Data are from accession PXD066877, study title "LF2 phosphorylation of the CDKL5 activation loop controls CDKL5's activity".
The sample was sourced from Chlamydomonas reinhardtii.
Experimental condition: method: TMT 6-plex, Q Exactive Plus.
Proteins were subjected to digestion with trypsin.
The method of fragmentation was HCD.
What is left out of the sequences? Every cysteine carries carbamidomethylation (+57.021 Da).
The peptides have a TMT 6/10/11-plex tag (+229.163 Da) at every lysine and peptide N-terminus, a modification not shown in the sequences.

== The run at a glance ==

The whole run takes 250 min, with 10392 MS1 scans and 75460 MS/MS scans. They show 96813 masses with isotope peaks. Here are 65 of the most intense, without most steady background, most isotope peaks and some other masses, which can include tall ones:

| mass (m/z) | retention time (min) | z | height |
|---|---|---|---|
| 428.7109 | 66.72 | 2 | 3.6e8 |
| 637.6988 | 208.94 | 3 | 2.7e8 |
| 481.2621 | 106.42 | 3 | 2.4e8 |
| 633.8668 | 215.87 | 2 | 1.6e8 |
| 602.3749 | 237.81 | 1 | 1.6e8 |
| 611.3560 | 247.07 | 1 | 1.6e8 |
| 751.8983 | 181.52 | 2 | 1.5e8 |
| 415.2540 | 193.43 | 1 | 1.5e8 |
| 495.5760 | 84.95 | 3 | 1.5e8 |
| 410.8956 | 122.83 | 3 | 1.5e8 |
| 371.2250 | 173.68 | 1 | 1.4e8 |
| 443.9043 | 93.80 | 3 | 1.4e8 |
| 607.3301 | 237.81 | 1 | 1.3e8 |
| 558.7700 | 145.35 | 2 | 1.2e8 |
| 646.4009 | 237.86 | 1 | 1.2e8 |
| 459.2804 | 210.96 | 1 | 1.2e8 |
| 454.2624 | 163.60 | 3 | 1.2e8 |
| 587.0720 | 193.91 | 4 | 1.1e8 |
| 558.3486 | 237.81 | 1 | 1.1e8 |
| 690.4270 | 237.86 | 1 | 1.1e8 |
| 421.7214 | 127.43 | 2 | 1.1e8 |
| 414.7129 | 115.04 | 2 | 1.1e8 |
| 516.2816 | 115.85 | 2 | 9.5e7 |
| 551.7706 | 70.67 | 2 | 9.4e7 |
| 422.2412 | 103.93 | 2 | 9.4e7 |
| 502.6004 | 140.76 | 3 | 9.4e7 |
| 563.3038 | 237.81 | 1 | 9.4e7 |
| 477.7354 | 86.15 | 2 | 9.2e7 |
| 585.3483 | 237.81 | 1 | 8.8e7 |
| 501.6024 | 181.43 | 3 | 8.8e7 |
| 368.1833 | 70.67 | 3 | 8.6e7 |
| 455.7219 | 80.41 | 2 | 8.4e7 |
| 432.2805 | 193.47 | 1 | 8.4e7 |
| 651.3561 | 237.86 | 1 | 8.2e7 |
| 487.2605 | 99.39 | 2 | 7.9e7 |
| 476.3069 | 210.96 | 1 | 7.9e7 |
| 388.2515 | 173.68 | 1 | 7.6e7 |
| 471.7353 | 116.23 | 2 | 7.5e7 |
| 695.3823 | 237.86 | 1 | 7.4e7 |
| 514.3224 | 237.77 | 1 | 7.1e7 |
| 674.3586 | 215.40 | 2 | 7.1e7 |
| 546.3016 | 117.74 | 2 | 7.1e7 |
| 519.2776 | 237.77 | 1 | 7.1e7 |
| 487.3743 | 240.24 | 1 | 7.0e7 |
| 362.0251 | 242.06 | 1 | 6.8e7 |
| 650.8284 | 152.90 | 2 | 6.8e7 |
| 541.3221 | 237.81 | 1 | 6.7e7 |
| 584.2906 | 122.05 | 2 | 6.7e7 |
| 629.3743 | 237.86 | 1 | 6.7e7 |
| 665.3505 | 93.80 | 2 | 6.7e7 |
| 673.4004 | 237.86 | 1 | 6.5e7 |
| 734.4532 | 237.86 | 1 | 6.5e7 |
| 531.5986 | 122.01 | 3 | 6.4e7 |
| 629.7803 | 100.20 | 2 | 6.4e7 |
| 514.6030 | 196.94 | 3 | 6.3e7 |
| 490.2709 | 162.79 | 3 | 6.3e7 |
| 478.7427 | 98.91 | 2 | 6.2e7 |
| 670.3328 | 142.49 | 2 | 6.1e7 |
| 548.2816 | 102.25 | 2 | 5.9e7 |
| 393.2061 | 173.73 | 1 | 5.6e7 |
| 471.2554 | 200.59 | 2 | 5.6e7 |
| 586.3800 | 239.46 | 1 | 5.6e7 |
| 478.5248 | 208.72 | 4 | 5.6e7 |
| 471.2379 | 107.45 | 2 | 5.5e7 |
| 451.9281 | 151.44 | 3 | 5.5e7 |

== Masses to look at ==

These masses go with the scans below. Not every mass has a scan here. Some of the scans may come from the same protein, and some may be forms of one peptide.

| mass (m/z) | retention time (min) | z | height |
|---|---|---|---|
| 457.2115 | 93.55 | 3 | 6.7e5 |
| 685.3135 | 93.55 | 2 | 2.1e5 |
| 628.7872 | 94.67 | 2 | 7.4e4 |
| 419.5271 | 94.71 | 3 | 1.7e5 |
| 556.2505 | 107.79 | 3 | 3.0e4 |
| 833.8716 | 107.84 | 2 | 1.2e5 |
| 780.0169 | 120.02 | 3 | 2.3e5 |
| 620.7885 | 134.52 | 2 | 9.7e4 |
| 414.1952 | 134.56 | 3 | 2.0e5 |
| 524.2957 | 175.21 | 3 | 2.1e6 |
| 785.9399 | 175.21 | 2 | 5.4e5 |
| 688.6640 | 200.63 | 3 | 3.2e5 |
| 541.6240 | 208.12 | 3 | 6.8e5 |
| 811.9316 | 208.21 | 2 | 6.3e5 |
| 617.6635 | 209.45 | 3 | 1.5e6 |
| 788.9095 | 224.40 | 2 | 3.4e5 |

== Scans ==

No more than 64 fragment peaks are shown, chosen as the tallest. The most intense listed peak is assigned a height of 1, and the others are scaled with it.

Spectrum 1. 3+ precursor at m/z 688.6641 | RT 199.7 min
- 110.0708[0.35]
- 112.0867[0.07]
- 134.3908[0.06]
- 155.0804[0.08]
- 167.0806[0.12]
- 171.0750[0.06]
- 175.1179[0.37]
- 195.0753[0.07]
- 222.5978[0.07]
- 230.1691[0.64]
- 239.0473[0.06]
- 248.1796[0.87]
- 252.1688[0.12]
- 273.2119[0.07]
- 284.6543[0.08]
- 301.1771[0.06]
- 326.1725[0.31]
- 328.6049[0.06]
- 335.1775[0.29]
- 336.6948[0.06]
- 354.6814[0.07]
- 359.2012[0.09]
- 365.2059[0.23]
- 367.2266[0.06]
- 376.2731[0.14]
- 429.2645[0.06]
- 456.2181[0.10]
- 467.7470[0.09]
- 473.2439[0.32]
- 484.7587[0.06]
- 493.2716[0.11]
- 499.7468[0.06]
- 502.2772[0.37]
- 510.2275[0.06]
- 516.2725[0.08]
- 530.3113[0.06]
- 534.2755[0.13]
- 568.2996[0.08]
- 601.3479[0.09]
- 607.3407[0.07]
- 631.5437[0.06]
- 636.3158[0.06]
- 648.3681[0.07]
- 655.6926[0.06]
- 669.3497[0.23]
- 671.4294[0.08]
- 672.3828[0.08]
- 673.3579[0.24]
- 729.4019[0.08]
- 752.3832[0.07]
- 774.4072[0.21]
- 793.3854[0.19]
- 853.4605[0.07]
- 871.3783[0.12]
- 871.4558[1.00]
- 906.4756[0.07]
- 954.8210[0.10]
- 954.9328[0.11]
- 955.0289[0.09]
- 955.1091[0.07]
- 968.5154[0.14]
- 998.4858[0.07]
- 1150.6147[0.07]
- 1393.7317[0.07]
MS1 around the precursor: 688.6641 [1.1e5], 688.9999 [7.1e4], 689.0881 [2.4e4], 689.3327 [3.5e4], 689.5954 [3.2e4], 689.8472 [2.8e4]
Possible sequences:
  HSNTM[+15.9949]LS[+79.9663]PPTSLPNSR (prob. 99%)
Protein: Uncharacterized protein (CHLRE_03g199871v5, A0A2K3DZJ7)
Interpreted peaks:
y8 871.4558
tag ion 230.1691
y1 175.1179
imm. H 110.0708
y4 473.2439
b4-18^2 326.1725
b4^2 335.1775
y6 673.3579
b4 669.3497
y7 774.4072
y9 968.5154
y4-17 456.2181
b3^2 284.6543
b3 568.2996
y11-98 1150.6147
b7-98 998.4858
imm. R-17 112.0867
b5-64 752.3832
b7-98^2 499.7468
y9^2 484.7587
b1 367.2266

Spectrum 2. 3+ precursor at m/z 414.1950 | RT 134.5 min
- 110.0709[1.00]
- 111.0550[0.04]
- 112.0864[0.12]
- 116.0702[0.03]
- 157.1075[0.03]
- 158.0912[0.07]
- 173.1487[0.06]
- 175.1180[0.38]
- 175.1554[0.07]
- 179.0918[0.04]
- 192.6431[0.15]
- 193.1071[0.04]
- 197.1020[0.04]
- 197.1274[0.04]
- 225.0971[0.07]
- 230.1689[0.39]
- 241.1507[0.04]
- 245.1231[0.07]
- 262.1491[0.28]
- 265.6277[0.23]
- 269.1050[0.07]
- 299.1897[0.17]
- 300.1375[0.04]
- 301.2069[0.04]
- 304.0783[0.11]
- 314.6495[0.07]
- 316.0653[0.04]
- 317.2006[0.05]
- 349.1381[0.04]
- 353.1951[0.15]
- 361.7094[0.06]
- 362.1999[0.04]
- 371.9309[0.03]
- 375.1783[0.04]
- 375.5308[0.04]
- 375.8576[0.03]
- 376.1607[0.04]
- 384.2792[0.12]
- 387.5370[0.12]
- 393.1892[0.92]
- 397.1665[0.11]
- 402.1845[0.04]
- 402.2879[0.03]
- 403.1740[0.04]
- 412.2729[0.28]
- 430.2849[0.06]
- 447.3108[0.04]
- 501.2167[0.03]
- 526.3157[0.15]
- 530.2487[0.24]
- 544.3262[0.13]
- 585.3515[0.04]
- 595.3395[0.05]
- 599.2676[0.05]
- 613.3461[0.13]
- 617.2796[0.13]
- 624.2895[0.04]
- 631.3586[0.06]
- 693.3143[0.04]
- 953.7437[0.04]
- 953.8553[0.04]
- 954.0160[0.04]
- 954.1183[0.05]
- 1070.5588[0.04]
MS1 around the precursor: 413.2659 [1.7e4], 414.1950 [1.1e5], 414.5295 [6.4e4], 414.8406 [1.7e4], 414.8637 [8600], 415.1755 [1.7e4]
Possible sequences:
  S[+79.9663]LNSHMSR (prob. 85%)
  SLNS[+79.9663]HMSR (prob. 10%)
The doubt is over which residue is modified.
Protein: Uncharacterized protein (CHLRE_06g275250v5, A0A2K3DNL9)
Interpreted peaks for the leading candidate:
imm. H 110.0709
y3 393.1892
tag ion 230.1689
y1 175.1180
y2 262.1491
b2-98 412.2729
y4 530.2487
y4^2 265.6277
b3-98 526.3157
b4-98 613.3461
y5 617.2796
imm. R-17 112.0864
b1 397.1665
y2-17 245.1231
y1-17 158.0912
int. SH 225.0971
int. HM 269.1050
y5-18 599.2676
y5-18^2 300.1375
b3 624.2895
int. SH-28 197.1020
y3-17 376.1607
b4-18 693.3143
y3-18 375.1783
y1-18 157.1075

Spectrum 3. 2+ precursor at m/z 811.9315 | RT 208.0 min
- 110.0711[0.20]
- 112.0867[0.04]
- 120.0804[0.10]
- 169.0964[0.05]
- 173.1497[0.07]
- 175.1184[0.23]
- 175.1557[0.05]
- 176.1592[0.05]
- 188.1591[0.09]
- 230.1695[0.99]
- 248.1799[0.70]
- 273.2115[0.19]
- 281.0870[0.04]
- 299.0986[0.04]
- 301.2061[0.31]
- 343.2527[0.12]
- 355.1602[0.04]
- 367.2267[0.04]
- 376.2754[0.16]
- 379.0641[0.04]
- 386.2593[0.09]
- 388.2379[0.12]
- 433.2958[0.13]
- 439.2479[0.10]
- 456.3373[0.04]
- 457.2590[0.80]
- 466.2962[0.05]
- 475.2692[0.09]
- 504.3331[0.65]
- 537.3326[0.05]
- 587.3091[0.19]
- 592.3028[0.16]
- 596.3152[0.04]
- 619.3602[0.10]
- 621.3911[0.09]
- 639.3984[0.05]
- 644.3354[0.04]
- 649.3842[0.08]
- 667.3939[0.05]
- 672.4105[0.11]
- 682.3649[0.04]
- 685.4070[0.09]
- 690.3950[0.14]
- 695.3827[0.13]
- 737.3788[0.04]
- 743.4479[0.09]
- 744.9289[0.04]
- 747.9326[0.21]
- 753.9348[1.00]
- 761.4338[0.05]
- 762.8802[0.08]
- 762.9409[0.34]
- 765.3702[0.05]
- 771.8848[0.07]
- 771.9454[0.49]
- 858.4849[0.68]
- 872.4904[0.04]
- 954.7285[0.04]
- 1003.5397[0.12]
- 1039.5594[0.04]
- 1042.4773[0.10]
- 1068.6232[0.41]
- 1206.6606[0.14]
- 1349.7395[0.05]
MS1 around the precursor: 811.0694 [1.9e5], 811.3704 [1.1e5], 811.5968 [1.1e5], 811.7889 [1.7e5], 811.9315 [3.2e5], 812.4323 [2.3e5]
Possible sequences:
  ASS[+79.9663]PLPAADAGK (prob. 99%)
Protein: Ricin B lectin domain-containing protein (CHLRE_16g682550v5, A0A2K3CUZ0)
Interpreted peaks:
tag ion 230.1695
b3-98 457.2590
y7 858.4849
y3 504.3331
y9 1068.6232
p-98^2 762.9409
b1 301.2061
a1 273.2115
y1 376.2754
y5 690.3950
y2 433.2958
b2 388.2379
y4 619.3602
y6 761.4338
b5 765.3702
b5-98 667.3939
int. PAAD 355.1602
a5 737.3788

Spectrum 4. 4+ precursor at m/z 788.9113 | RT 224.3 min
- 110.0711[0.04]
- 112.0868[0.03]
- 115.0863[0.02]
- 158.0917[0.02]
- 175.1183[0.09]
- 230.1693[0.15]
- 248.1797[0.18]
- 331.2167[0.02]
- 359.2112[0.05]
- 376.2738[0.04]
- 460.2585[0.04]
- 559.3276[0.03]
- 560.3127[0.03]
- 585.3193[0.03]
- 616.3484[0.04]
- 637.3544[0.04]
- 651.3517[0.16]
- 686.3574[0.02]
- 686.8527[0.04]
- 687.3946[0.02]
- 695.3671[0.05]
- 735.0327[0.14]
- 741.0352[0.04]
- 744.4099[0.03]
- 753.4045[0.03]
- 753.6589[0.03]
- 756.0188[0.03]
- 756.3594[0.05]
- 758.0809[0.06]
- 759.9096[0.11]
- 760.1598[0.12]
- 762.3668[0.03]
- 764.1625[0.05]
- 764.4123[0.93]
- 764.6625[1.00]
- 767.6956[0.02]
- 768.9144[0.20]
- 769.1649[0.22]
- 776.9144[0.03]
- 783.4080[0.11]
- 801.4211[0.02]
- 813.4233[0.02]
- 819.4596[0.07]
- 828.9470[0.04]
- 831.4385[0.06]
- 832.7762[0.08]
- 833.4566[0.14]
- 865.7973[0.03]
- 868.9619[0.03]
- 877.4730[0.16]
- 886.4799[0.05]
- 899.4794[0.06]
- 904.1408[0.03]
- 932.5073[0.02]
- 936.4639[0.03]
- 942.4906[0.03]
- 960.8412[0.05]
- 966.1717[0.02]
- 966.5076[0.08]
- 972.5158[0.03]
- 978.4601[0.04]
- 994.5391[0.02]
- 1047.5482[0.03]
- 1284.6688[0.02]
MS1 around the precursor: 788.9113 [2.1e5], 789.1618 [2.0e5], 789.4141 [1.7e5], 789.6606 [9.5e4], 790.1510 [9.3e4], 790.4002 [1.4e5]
Possible sequences:
  ETVGAGSISGGRPPGLPPAGQRPGS[+79.9663]TNLGR (prob. 95%)
  ETVGAGSISGGRPPGLPPAGQRPGST[+79.9663]NLGR (prob. 5%)
The doubt is over which residue is modified.
Protein: Uncharacterized protein (CHLRE_03g199871v5, A0A2K3DZJ7)
Interpreted peaks for the leading candidate:
p-98^4 isotope 764.6625
p-98^4 764.4123
y18-98^2 877.4730
b12^2 651.3517
tag ion 230.1693
b16^2 833.4566
y8-98 783.4080
y1 175.1183
b22^3 758.0809
b7 831.4385
b1 359.2112
y14-98^2 695.3671
b2 460.2585
y17-98^2 828.9470
b4 616.3484
b3 559.3276
y5 560.3127
imm. R-17 112.0868
b15^2 776.9144
b6 744.4099
a1 331.2167
b7-18 813.4233
y1-17 158.0917
b12-17 1284.6688
y7-98 686.3574
b20^2 994.5391

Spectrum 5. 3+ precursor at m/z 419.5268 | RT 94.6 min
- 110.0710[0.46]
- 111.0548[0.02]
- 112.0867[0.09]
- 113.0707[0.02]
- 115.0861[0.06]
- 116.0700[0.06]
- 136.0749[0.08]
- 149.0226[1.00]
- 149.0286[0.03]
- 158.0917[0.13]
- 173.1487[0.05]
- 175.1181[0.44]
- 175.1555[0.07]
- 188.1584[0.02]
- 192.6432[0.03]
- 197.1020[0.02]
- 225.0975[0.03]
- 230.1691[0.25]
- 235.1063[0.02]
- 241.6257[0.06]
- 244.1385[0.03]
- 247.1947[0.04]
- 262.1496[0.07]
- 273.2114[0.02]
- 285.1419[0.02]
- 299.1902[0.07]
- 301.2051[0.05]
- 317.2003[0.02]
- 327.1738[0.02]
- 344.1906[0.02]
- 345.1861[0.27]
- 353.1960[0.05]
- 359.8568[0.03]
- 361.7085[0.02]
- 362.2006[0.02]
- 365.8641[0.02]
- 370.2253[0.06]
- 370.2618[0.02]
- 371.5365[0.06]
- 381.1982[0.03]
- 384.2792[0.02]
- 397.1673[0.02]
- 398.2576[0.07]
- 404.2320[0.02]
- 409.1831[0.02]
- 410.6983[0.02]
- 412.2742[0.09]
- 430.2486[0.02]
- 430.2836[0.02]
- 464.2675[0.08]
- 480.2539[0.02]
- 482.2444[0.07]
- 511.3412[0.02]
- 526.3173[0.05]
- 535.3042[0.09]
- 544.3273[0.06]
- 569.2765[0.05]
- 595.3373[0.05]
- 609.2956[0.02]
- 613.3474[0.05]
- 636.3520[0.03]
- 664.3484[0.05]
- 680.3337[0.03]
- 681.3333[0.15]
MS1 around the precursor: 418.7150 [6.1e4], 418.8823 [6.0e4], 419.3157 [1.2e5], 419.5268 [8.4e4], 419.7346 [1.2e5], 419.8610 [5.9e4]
Compared with scan 2, the neutral mass is about 16.00 Da heavier. The peaks in common include scan 2's y1 and y2. Moved by the same mass: that scan's y3 to 409.1831.
Possible sequences:
  SLNS[+79.9663]HM[+15.9949]SR (prob. 95%)
Protein: Uncharacterized protein (CHLRE_06g275250v5, A0A2K3DNL9)
Interpreted peaks:
imm. H 110.0710
y1 175.1181
y3-64 345.1861
tag ion 230.1691
y1-17 158.0917
imm. R-17 112.0867
b2-18 412.2742
y2 262.1496
y4-64 482.2444
b3 544.3273
b4-98 613.3474
b3-18 526.3173
y2-18 244.1385
y3 409.1831
b1 317.2003
b2 430.2836

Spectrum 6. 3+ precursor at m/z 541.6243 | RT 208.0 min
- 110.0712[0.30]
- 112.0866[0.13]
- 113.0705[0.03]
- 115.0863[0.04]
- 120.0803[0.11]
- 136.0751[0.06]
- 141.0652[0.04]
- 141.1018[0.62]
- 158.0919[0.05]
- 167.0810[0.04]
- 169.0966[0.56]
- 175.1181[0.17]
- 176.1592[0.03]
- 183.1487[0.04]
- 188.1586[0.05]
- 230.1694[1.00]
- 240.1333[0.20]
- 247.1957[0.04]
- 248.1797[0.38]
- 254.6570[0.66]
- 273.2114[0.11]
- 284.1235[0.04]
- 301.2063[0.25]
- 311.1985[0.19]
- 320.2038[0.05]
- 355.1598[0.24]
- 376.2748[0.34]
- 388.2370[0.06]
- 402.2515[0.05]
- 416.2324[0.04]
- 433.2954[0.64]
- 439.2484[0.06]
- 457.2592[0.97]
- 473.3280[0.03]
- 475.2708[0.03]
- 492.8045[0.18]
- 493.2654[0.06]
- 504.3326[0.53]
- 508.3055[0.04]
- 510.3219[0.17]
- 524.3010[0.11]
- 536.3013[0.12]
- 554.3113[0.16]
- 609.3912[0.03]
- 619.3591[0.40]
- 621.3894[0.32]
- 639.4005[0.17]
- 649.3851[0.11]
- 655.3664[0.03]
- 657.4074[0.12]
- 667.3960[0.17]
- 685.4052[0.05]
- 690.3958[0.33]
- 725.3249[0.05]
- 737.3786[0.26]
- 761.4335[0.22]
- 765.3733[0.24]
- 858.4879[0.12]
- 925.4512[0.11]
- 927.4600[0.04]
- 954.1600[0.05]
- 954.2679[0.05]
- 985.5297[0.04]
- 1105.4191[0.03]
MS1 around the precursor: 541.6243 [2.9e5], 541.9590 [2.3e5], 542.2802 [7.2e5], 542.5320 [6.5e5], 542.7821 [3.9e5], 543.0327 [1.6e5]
Same neutral mass as scan 3, at another charge and at about the same time. Shared peaks include that scan's b5, y1, y2, y3, y4, y5, y6 and y7.
Possible sequences:
  ASS[+79.9663]PLPAADAGK (prob. 99%)
Protein: Ricin B lectin domain-containing protein (CHLRE_16g682550v5, A0A2K3CUZ0)
Interpreted peaks:
tag ion 230.1694
b3-98 457.2592
y2 433.2954
y3 504.3326
y4 619.3591
y1 376.2748
y5 690.3958
a5 737.3786
b1 301.2063
int. PAAD 355.1598
b5 765.3733
y6 761.4335
int. PAA 240.1333
b5-98 667.3960
b4-98 554.3113
y7 858.4879
a1 273.2114
b2 388.2370

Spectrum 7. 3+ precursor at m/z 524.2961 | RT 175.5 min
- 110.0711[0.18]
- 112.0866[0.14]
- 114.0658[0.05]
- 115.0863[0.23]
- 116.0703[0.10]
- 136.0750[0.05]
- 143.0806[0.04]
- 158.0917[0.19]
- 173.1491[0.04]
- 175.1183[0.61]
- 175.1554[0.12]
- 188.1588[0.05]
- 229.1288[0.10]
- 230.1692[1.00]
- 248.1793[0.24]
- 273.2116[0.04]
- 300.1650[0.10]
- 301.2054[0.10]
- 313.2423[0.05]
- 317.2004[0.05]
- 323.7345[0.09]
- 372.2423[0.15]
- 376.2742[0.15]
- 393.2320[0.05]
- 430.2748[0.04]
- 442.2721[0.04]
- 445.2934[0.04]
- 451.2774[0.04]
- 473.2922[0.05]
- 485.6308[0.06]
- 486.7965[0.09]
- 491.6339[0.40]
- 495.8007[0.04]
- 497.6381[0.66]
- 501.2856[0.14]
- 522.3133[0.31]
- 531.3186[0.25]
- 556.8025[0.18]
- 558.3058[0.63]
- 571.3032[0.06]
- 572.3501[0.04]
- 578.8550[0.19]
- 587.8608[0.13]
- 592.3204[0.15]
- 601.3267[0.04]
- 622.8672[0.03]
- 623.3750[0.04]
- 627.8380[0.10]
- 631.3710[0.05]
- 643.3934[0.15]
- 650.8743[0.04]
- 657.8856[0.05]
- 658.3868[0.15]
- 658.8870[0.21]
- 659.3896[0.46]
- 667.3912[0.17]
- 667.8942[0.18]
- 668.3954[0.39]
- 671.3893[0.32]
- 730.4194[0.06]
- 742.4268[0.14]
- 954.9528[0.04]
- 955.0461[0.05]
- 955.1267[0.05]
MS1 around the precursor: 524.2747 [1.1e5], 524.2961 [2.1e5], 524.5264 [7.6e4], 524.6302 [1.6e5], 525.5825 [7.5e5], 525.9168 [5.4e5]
Possible sequences:
  SKS[+79.9663]ASAALAAR (prob. 85%)
  S[+79.9663]KSASAALAAR (prob. 10%)
The doubt is over which residue is modified.
Protein: Uncharacterized protein (CHLRE_03g199871v5, A0A2K3DZJ7)
Interpreted peaks for the leading candidate:
tag ion 230.1692
y1 175.1183
y7 659.3896
p-98^3 491.6339
b7-98^2 522.3133
y1-17 158.0917
b8-98^2 578.8550
b3-98^2 372.2423
imm. R-17 112.0866
b8^2 627.8380
y2-17 229.1288
y3-17 300.1650
b6-98^2 486.7965
b7^2 571.3032
y8 730.4194
b1 317.2004
y4 430.2748
y6 572.3501
b5-98^2 451.2774

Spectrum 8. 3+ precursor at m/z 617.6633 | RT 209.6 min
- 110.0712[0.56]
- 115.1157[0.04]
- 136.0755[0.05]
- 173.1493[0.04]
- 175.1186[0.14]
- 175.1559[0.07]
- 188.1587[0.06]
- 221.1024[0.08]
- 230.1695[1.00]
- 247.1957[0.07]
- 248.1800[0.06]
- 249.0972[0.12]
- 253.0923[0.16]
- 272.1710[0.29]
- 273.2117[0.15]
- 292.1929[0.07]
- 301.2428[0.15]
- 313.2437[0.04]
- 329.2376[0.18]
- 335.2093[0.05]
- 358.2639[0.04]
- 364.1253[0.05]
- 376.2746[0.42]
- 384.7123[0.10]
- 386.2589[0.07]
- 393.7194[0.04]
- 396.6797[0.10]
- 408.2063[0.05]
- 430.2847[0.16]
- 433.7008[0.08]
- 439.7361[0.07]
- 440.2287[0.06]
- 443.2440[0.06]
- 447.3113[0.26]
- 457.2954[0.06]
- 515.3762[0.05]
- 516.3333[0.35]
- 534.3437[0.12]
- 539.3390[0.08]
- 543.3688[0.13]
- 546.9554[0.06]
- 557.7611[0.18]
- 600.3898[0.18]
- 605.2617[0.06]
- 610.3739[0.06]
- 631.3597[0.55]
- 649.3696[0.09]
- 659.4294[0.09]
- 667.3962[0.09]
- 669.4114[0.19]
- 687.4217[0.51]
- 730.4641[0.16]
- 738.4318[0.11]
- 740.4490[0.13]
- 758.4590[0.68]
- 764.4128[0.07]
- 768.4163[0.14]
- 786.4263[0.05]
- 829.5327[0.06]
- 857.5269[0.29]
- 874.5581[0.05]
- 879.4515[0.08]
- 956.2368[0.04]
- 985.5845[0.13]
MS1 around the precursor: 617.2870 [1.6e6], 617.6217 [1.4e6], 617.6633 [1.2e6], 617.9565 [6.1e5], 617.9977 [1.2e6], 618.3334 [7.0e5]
Possible sequences:
  VTLGSAVQHDS[+79.9663]AK (prob. 99%)
Protein: Uncharacterized protein (CHLRE_06g275250v5, A0A2K3DNL9)
Interpreted peaks:
tag ion 230.1695
b6 758.4590
imm. H 110.0712
y4-98 631.3597
b5 687.4217
y1 376.2746
y3-98 516.3333
b7 857.5269
y2 447.3113
b5-18 669.4114
b1 329.2376
b4 600.3898
b2 430.2847
a6 730.4641
int. HD 253.0923
a1 301.2428
y5-98 768.4163
b6-18 740.4490
b3 543.3688
b8 985.5845
y5-98^2 384.7123
a5 659.4294
y5^2 433.7008
a7 829.5327
a3 515.3762
y1-18 358.2639

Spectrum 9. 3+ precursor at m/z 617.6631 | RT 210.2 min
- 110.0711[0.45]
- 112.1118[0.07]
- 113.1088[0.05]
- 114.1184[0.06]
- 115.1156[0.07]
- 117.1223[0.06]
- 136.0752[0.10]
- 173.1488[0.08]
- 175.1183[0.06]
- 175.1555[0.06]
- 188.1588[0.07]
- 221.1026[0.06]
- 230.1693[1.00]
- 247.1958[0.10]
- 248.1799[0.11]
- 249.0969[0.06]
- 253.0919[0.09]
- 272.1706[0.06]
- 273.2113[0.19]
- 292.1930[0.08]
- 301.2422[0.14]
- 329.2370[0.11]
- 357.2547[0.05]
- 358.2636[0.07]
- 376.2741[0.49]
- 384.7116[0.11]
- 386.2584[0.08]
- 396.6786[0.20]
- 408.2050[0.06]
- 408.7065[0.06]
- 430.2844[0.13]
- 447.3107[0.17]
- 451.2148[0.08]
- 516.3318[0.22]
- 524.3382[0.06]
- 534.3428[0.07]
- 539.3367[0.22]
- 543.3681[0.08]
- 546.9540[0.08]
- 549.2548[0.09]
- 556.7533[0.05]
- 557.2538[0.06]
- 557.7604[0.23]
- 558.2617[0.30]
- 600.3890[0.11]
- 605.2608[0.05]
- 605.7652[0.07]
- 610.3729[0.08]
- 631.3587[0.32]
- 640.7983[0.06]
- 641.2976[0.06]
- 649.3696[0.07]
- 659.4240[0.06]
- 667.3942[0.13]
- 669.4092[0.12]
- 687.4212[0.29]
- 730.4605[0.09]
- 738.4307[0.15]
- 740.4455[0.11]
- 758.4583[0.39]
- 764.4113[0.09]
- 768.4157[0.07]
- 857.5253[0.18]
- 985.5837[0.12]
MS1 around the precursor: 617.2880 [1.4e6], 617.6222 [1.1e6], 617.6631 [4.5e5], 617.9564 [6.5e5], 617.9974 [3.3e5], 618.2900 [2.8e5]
The same precursor as scan 8. Shared peaks include that scan's b3, b4, b5, b6, b7, b8, y1 and y2.
Possible sequences:
  VTLGSAVQHDS[+79.9663]AK (prob. 99%)
Protein: Uncharacterized protein (CHLRE_06g275250v5, A0A2K3DNL9)
Interpreted peaks:
tag ion 230.1693
y1 376.2741
imm. H 110.0711
b6 758.4583
y4-98 631.3587
b5 687.4212
y3-98 516.3318
b7 857.5253
y2 447.3107
a1 301.2422
b2 430.2844
b5-18 669.4092
b8 985.5837
b1 329.2370
b4 600.3890
y5-98^2 384.7116
b6-18 740.4455
a6 730.4605
int. HD 253.0919
b3 543.3681
y1-18 358.2636
y5-98 768.4157
a5 659.4240

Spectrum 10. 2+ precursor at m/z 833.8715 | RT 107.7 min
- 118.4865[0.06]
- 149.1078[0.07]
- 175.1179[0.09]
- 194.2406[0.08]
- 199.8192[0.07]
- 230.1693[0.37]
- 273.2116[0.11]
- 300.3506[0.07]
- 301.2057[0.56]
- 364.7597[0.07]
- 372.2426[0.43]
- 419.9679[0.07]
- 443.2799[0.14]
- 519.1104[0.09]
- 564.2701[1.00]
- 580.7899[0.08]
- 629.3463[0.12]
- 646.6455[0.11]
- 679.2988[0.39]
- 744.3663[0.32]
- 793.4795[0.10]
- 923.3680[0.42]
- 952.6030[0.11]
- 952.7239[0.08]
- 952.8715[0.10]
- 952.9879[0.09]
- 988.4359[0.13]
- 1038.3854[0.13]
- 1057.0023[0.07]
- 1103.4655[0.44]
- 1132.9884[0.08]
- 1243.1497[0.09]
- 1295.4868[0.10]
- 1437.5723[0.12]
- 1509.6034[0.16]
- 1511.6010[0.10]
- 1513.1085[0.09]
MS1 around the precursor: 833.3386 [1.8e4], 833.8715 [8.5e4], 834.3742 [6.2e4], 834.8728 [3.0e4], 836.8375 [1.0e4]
Possible sequences:
  AAAGEDEDDASSSGR (prob. 99%)
Protein: Uncharacterized protein (CHLRE_03g199871v5, A0A2K3DZJ7)
Interpreted peaks:
y6 564.2701
b1 301.2057
b9 1103.4655
b2 372.2426
y9 923.3680
y7 679.2988
tag ion 230.1693
b6 744.3663
b3 443.2799
b8 988.4359
y10 1038.3854
b5 629.3463
a1 273.2116
y13 1295.4868
y1 175.1179

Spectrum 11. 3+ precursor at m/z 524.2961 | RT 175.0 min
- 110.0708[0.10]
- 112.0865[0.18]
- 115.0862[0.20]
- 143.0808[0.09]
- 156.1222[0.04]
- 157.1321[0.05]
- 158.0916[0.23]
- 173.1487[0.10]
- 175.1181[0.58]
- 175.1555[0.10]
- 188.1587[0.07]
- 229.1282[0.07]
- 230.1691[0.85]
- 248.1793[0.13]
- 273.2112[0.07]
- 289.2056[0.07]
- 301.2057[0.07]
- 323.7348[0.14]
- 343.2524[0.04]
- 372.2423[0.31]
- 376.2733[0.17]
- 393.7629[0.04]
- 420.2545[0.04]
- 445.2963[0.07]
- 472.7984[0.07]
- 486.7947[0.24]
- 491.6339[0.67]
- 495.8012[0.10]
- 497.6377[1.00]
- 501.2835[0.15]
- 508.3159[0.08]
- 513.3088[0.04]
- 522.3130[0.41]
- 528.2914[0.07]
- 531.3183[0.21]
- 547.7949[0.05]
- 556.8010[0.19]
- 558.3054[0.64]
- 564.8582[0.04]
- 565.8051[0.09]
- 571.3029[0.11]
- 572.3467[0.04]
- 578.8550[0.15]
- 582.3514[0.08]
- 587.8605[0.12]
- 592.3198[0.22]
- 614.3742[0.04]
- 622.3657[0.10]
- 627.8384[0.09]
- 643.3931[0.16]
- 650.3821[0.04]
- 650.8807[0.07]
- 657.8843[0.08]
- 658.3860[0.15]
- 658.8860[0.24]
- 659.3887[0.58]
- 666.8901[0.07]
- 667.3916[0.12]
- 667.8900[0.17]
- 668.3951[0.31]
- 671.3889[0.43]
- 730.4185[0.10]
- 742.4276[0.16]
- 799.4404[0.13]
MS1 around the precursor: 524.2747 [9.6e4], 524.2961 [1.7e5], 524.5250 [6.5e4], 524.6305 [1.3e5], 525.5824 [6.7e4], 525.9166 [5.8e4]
The same precursor as scan 7. Recurring here: that scan's b7^2, b8^2, y1, y6, y7 and y8.
Possible sequences:
  SKS[+79.9663]ASAALAAR (prob. 70%)
  S[+79.9663]KSASAALAAR (prob. 25%)
The doubt is over which residue is modified.
Protein: Uncharacterized protein (CHLRE_03g199871v5, A0A2K3DZJ7)
Interpreted peaks for the leading candidate:
tag ion 230.1691
p-98^3 491.6339
y7 659.3887
y1 175.1181
b7-98^2 522.3130
b3-98^2 372.2423
b6-98^2 486.7947
y1-17 158.0916
imm. R-17 112.0865
b8-98^2 578.8550
y9-98 799.4404
b7^2 571.3029
y8 730.4185
b8^2 627.8384
y2-17 229.1282
a1 289.2056
y6 572.3467
b9-98^2 614.3742

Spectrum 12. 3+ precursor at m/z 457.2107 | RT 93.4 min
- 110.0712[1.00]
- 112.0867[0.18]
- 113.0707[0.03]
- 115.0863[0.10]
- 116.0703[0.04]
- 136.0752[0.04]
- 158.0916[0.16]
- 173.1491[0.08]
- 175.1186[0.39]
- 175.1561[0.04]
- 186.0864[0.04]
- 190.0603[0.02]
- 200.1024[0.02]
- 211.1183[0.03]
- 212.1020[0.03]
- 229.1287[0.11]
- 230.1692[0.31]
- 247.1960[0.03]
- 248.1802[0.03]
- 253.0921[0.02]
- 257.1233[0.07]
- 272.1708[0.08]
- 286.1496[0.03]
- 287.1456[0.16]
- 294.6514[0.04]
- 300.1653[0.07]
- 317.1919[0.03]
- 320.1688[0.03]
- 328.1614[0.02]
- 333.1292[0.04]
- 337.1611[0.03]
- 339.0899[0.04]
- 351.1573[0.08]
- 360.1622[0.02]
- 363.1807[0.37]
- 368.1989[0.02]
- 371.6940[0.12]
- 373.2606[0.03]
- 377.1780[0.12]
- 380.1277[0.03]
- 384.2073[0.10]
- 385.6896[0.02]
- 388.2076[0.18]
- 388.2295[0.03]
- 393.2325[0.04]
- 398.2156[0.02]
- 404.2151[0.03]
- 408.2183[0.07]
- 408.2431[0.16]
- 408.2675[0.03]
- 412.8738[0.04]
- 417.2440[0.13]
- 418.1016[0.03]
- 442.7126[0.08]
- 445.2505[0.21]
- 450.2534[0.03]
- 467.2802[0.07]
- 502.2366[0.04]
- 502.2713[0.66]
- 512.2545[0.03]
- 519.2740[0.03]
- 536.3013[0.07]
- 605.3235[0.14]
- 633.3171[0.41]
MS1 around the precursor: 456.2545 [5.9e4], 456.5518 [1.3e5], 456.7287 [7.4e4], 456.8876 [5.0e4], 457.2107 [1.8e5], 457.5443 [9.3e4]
Possible sequences:
  YGS[+79.9663]NHGGAAAR (prob. 99%)
Protein: Uncharacterized protein (CHLRE_03g199871v5, A0A2K3DZJ7)
Interpreted peaks:
imm. H 110.0712
y6 502.2713
b4-98 633.3171
y1 175.1186
tag ion 230.1692
y5 445.2505
imm. R-17 112.0867
y1-17 158.0916
y2-17 229.1287
b7-98^2 442.7126
y3-17 300.1653
int. GGAA 257.1233
imm. Y 136.0752
b1 393.2325
int. GGA 186.0864
b2 450.2534
y7^2 320.1688
y4 388.2295
b3-98 519.2740
y3 317.1919
int. GAA 200.1024
b5-98^2 385.6896

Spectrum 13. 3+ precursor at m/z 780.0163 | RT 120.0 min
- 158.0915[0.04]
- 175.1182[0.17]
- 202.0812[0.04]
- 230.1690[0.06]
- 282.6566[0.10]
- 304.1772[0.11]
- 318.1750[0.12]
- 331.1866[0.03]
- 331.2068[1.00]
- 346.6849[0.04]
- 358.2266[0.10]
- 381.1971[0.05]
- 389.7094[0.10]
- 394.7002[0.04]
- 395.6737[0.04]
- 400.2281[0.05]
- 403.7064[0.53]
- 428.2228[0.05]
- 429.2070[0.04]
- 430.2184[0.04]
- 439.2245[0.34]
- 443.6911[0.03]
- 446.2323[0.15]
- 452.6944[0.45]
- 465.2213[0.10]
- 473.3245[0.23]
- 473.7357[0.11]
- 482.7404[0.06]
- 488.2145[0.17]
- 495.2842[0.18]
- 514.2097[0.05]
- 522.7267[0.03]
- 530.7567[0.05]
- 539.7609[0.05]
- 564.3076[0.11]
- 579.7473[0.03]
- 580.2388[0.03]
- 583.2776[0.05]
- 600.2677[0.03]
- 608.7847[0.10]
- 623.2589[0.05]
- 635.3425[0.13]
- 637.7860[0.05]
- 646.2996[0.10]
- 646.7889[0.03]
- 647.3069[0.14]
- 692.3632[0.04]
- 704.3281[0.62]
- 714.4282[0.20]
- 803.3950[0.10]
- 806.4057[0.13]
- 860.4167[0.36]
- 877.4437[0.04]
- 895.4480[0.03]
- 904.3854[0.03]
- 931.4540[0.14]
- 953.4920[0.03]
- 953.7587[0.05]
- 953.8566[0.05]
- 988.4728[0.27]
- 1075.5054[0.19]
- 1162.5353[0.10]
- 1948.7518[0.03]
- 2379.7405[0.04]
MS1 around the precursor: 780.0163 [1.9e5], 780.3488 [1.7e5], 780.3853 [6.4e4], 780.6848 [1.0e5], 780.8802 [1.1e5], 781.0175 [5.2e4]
Possible sequences:
  QHS[+79.9663]AGNASNSSGAGVGGGSN[+0.9840]GVR (prob. 90%)
Protein: Uncharacterized protein (CHLRE_03g199871v5, A0A2K3DZJ7)
Interpreted peaks:
y3 331.2068
y8 704.3281
b6-98^2 403.7064
b6^2 452.6944
y10 860.4167
b7-98^2 439.2245
y12 988.4728
y13 1075.5054
b2 495.2842
y1 175.1182
b7^2 488.2145
y4 446.2323
y11 931.4540
y7 647.3069
b4-98 635.3425
b6-98 806.4057
b4-98^2 318.1750
b3-98 564.3076
y14 1162.5353
y9 803.3950
b1 358.2266
b3-98^2 282.6566
b8-98^2 482.7404
tag ion 230.1690
b9-98^2 539.7609
b10-18^2 623.2589
y4-18 428.2228
b10-98^2 583.2776
b5^2 395.6737
y1-17 158.0915
b5-98^2 346.6849
int. SN 202.0812
b7-98 877.4437
y4-17 429.2070
b5-98 692.3632
b9-18^2 579.7473
b6 904.3854
b9-17^2 580.2388
b8-18^2 522.7267
b6-18^2 443.6911

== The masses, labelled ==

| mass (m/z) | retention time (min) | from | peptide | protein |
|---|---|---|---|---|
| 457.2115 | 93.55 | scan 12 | YGS[+79.9663]NHGGAAAR | Uncharacterized protein (A0A2K3DZJ7) |
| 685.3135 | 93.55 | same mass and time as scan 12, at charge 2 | YGS[+79.9663]NHGGAAAR | Uncharacterized protein (A0A2K3DZJ7) |
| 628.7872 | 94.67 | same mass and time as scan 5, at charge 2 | SLNS[+79.9663]HM[+15.9949]SR | Uncharacterized protein (A0A2K3DNL9) |
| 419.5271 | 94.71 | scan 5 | SLNS[+79.9663]HM[+15.9949]SR | Uncharacterized protein (A0A2K3DNL9) |
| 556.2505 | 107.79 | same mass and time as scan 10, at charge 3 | AAAGEDEDDASSSGR | Uncharacterized protein (A0A2K3DZJ7) |
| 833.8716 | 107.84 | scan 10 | AAAGEDEDDASSSGR | Uncharacterized protein (A0A2K3DZJ7) |
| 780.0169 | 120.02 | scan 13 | QHS[+79.9663]AGNASNSSGAGVGGGSN[+0.9840]GVR | Uncharacterized protein (A0A2K3DZJ7) |
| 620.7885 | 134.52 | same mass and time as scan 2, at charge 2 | S[+79.9663]LNSHMSR (site uncertain) | Uncharacterized protein (A0A2K3DNL9) |
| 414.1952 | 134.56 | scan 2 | S[+79.9663]LNSHMSR (site uncertain) | Uncharacterized protein (A0A2K3DNL9) |
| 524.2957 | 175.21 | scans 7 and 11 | SKS[+79.9663]ASAALAAR (site uncertain) | Uncharacterized protein (A0A2K3DZJ7) |
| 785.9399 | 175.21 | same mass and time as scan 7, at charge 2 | SKS[+79.9663]ASAALAAR (site uncertain) | Uncharacterized protein (A0A2K3DZJ7) |
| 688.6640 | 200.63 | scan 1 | HSNTM[+15.9949]LS[+79.9663]PPTSLPNSR | Uncharacterized protein (A0A2K3DZJ7) |
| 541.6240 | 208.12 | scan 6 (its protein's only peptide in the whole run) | ASS[+79.9663]PLPAADAGK | Ricin B lectin domain-containing protein (A0A2K3CUZ0) (rests on one peptide) |
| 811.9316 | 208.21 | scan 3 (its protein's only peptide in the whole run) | ASS[+79.9663]PLPAADAGK | Ricin B lectin domain-containing protein (A0A2K3CUZ0) (rests on one peptide) |
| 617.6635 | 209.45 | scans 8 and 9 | VTLGSAVQHDS[+79.9663]AK | Uncharacterized protein (A0A2K3DNL9) |
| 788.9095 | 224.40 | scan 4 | ETVGAGSISGGRPPGLPPAGQRPGS[+79.9663]TNLGR (site uncertain) | Uncharacterized protein (A0A2K3DZJ7) |

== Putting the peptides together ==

- Scans 1, 4, 7, 10, 11, 12 and 13: 6 peptides of Uncharacterized protein (CHLRE_03g199871v5, A0A2K3DZJ7). These scans cover residues 426-440, 641-651, 682-692, 1101-1116 and 1162-1214 of its 1315 residues.
- Scans 2, 5, 8 and 9: 2 peptides of Uncharacterized protein (CHLRE_06g275250v5, A0A2K3DNL9). These scans cover residues 284-296 and 523-530 of its 667 residues.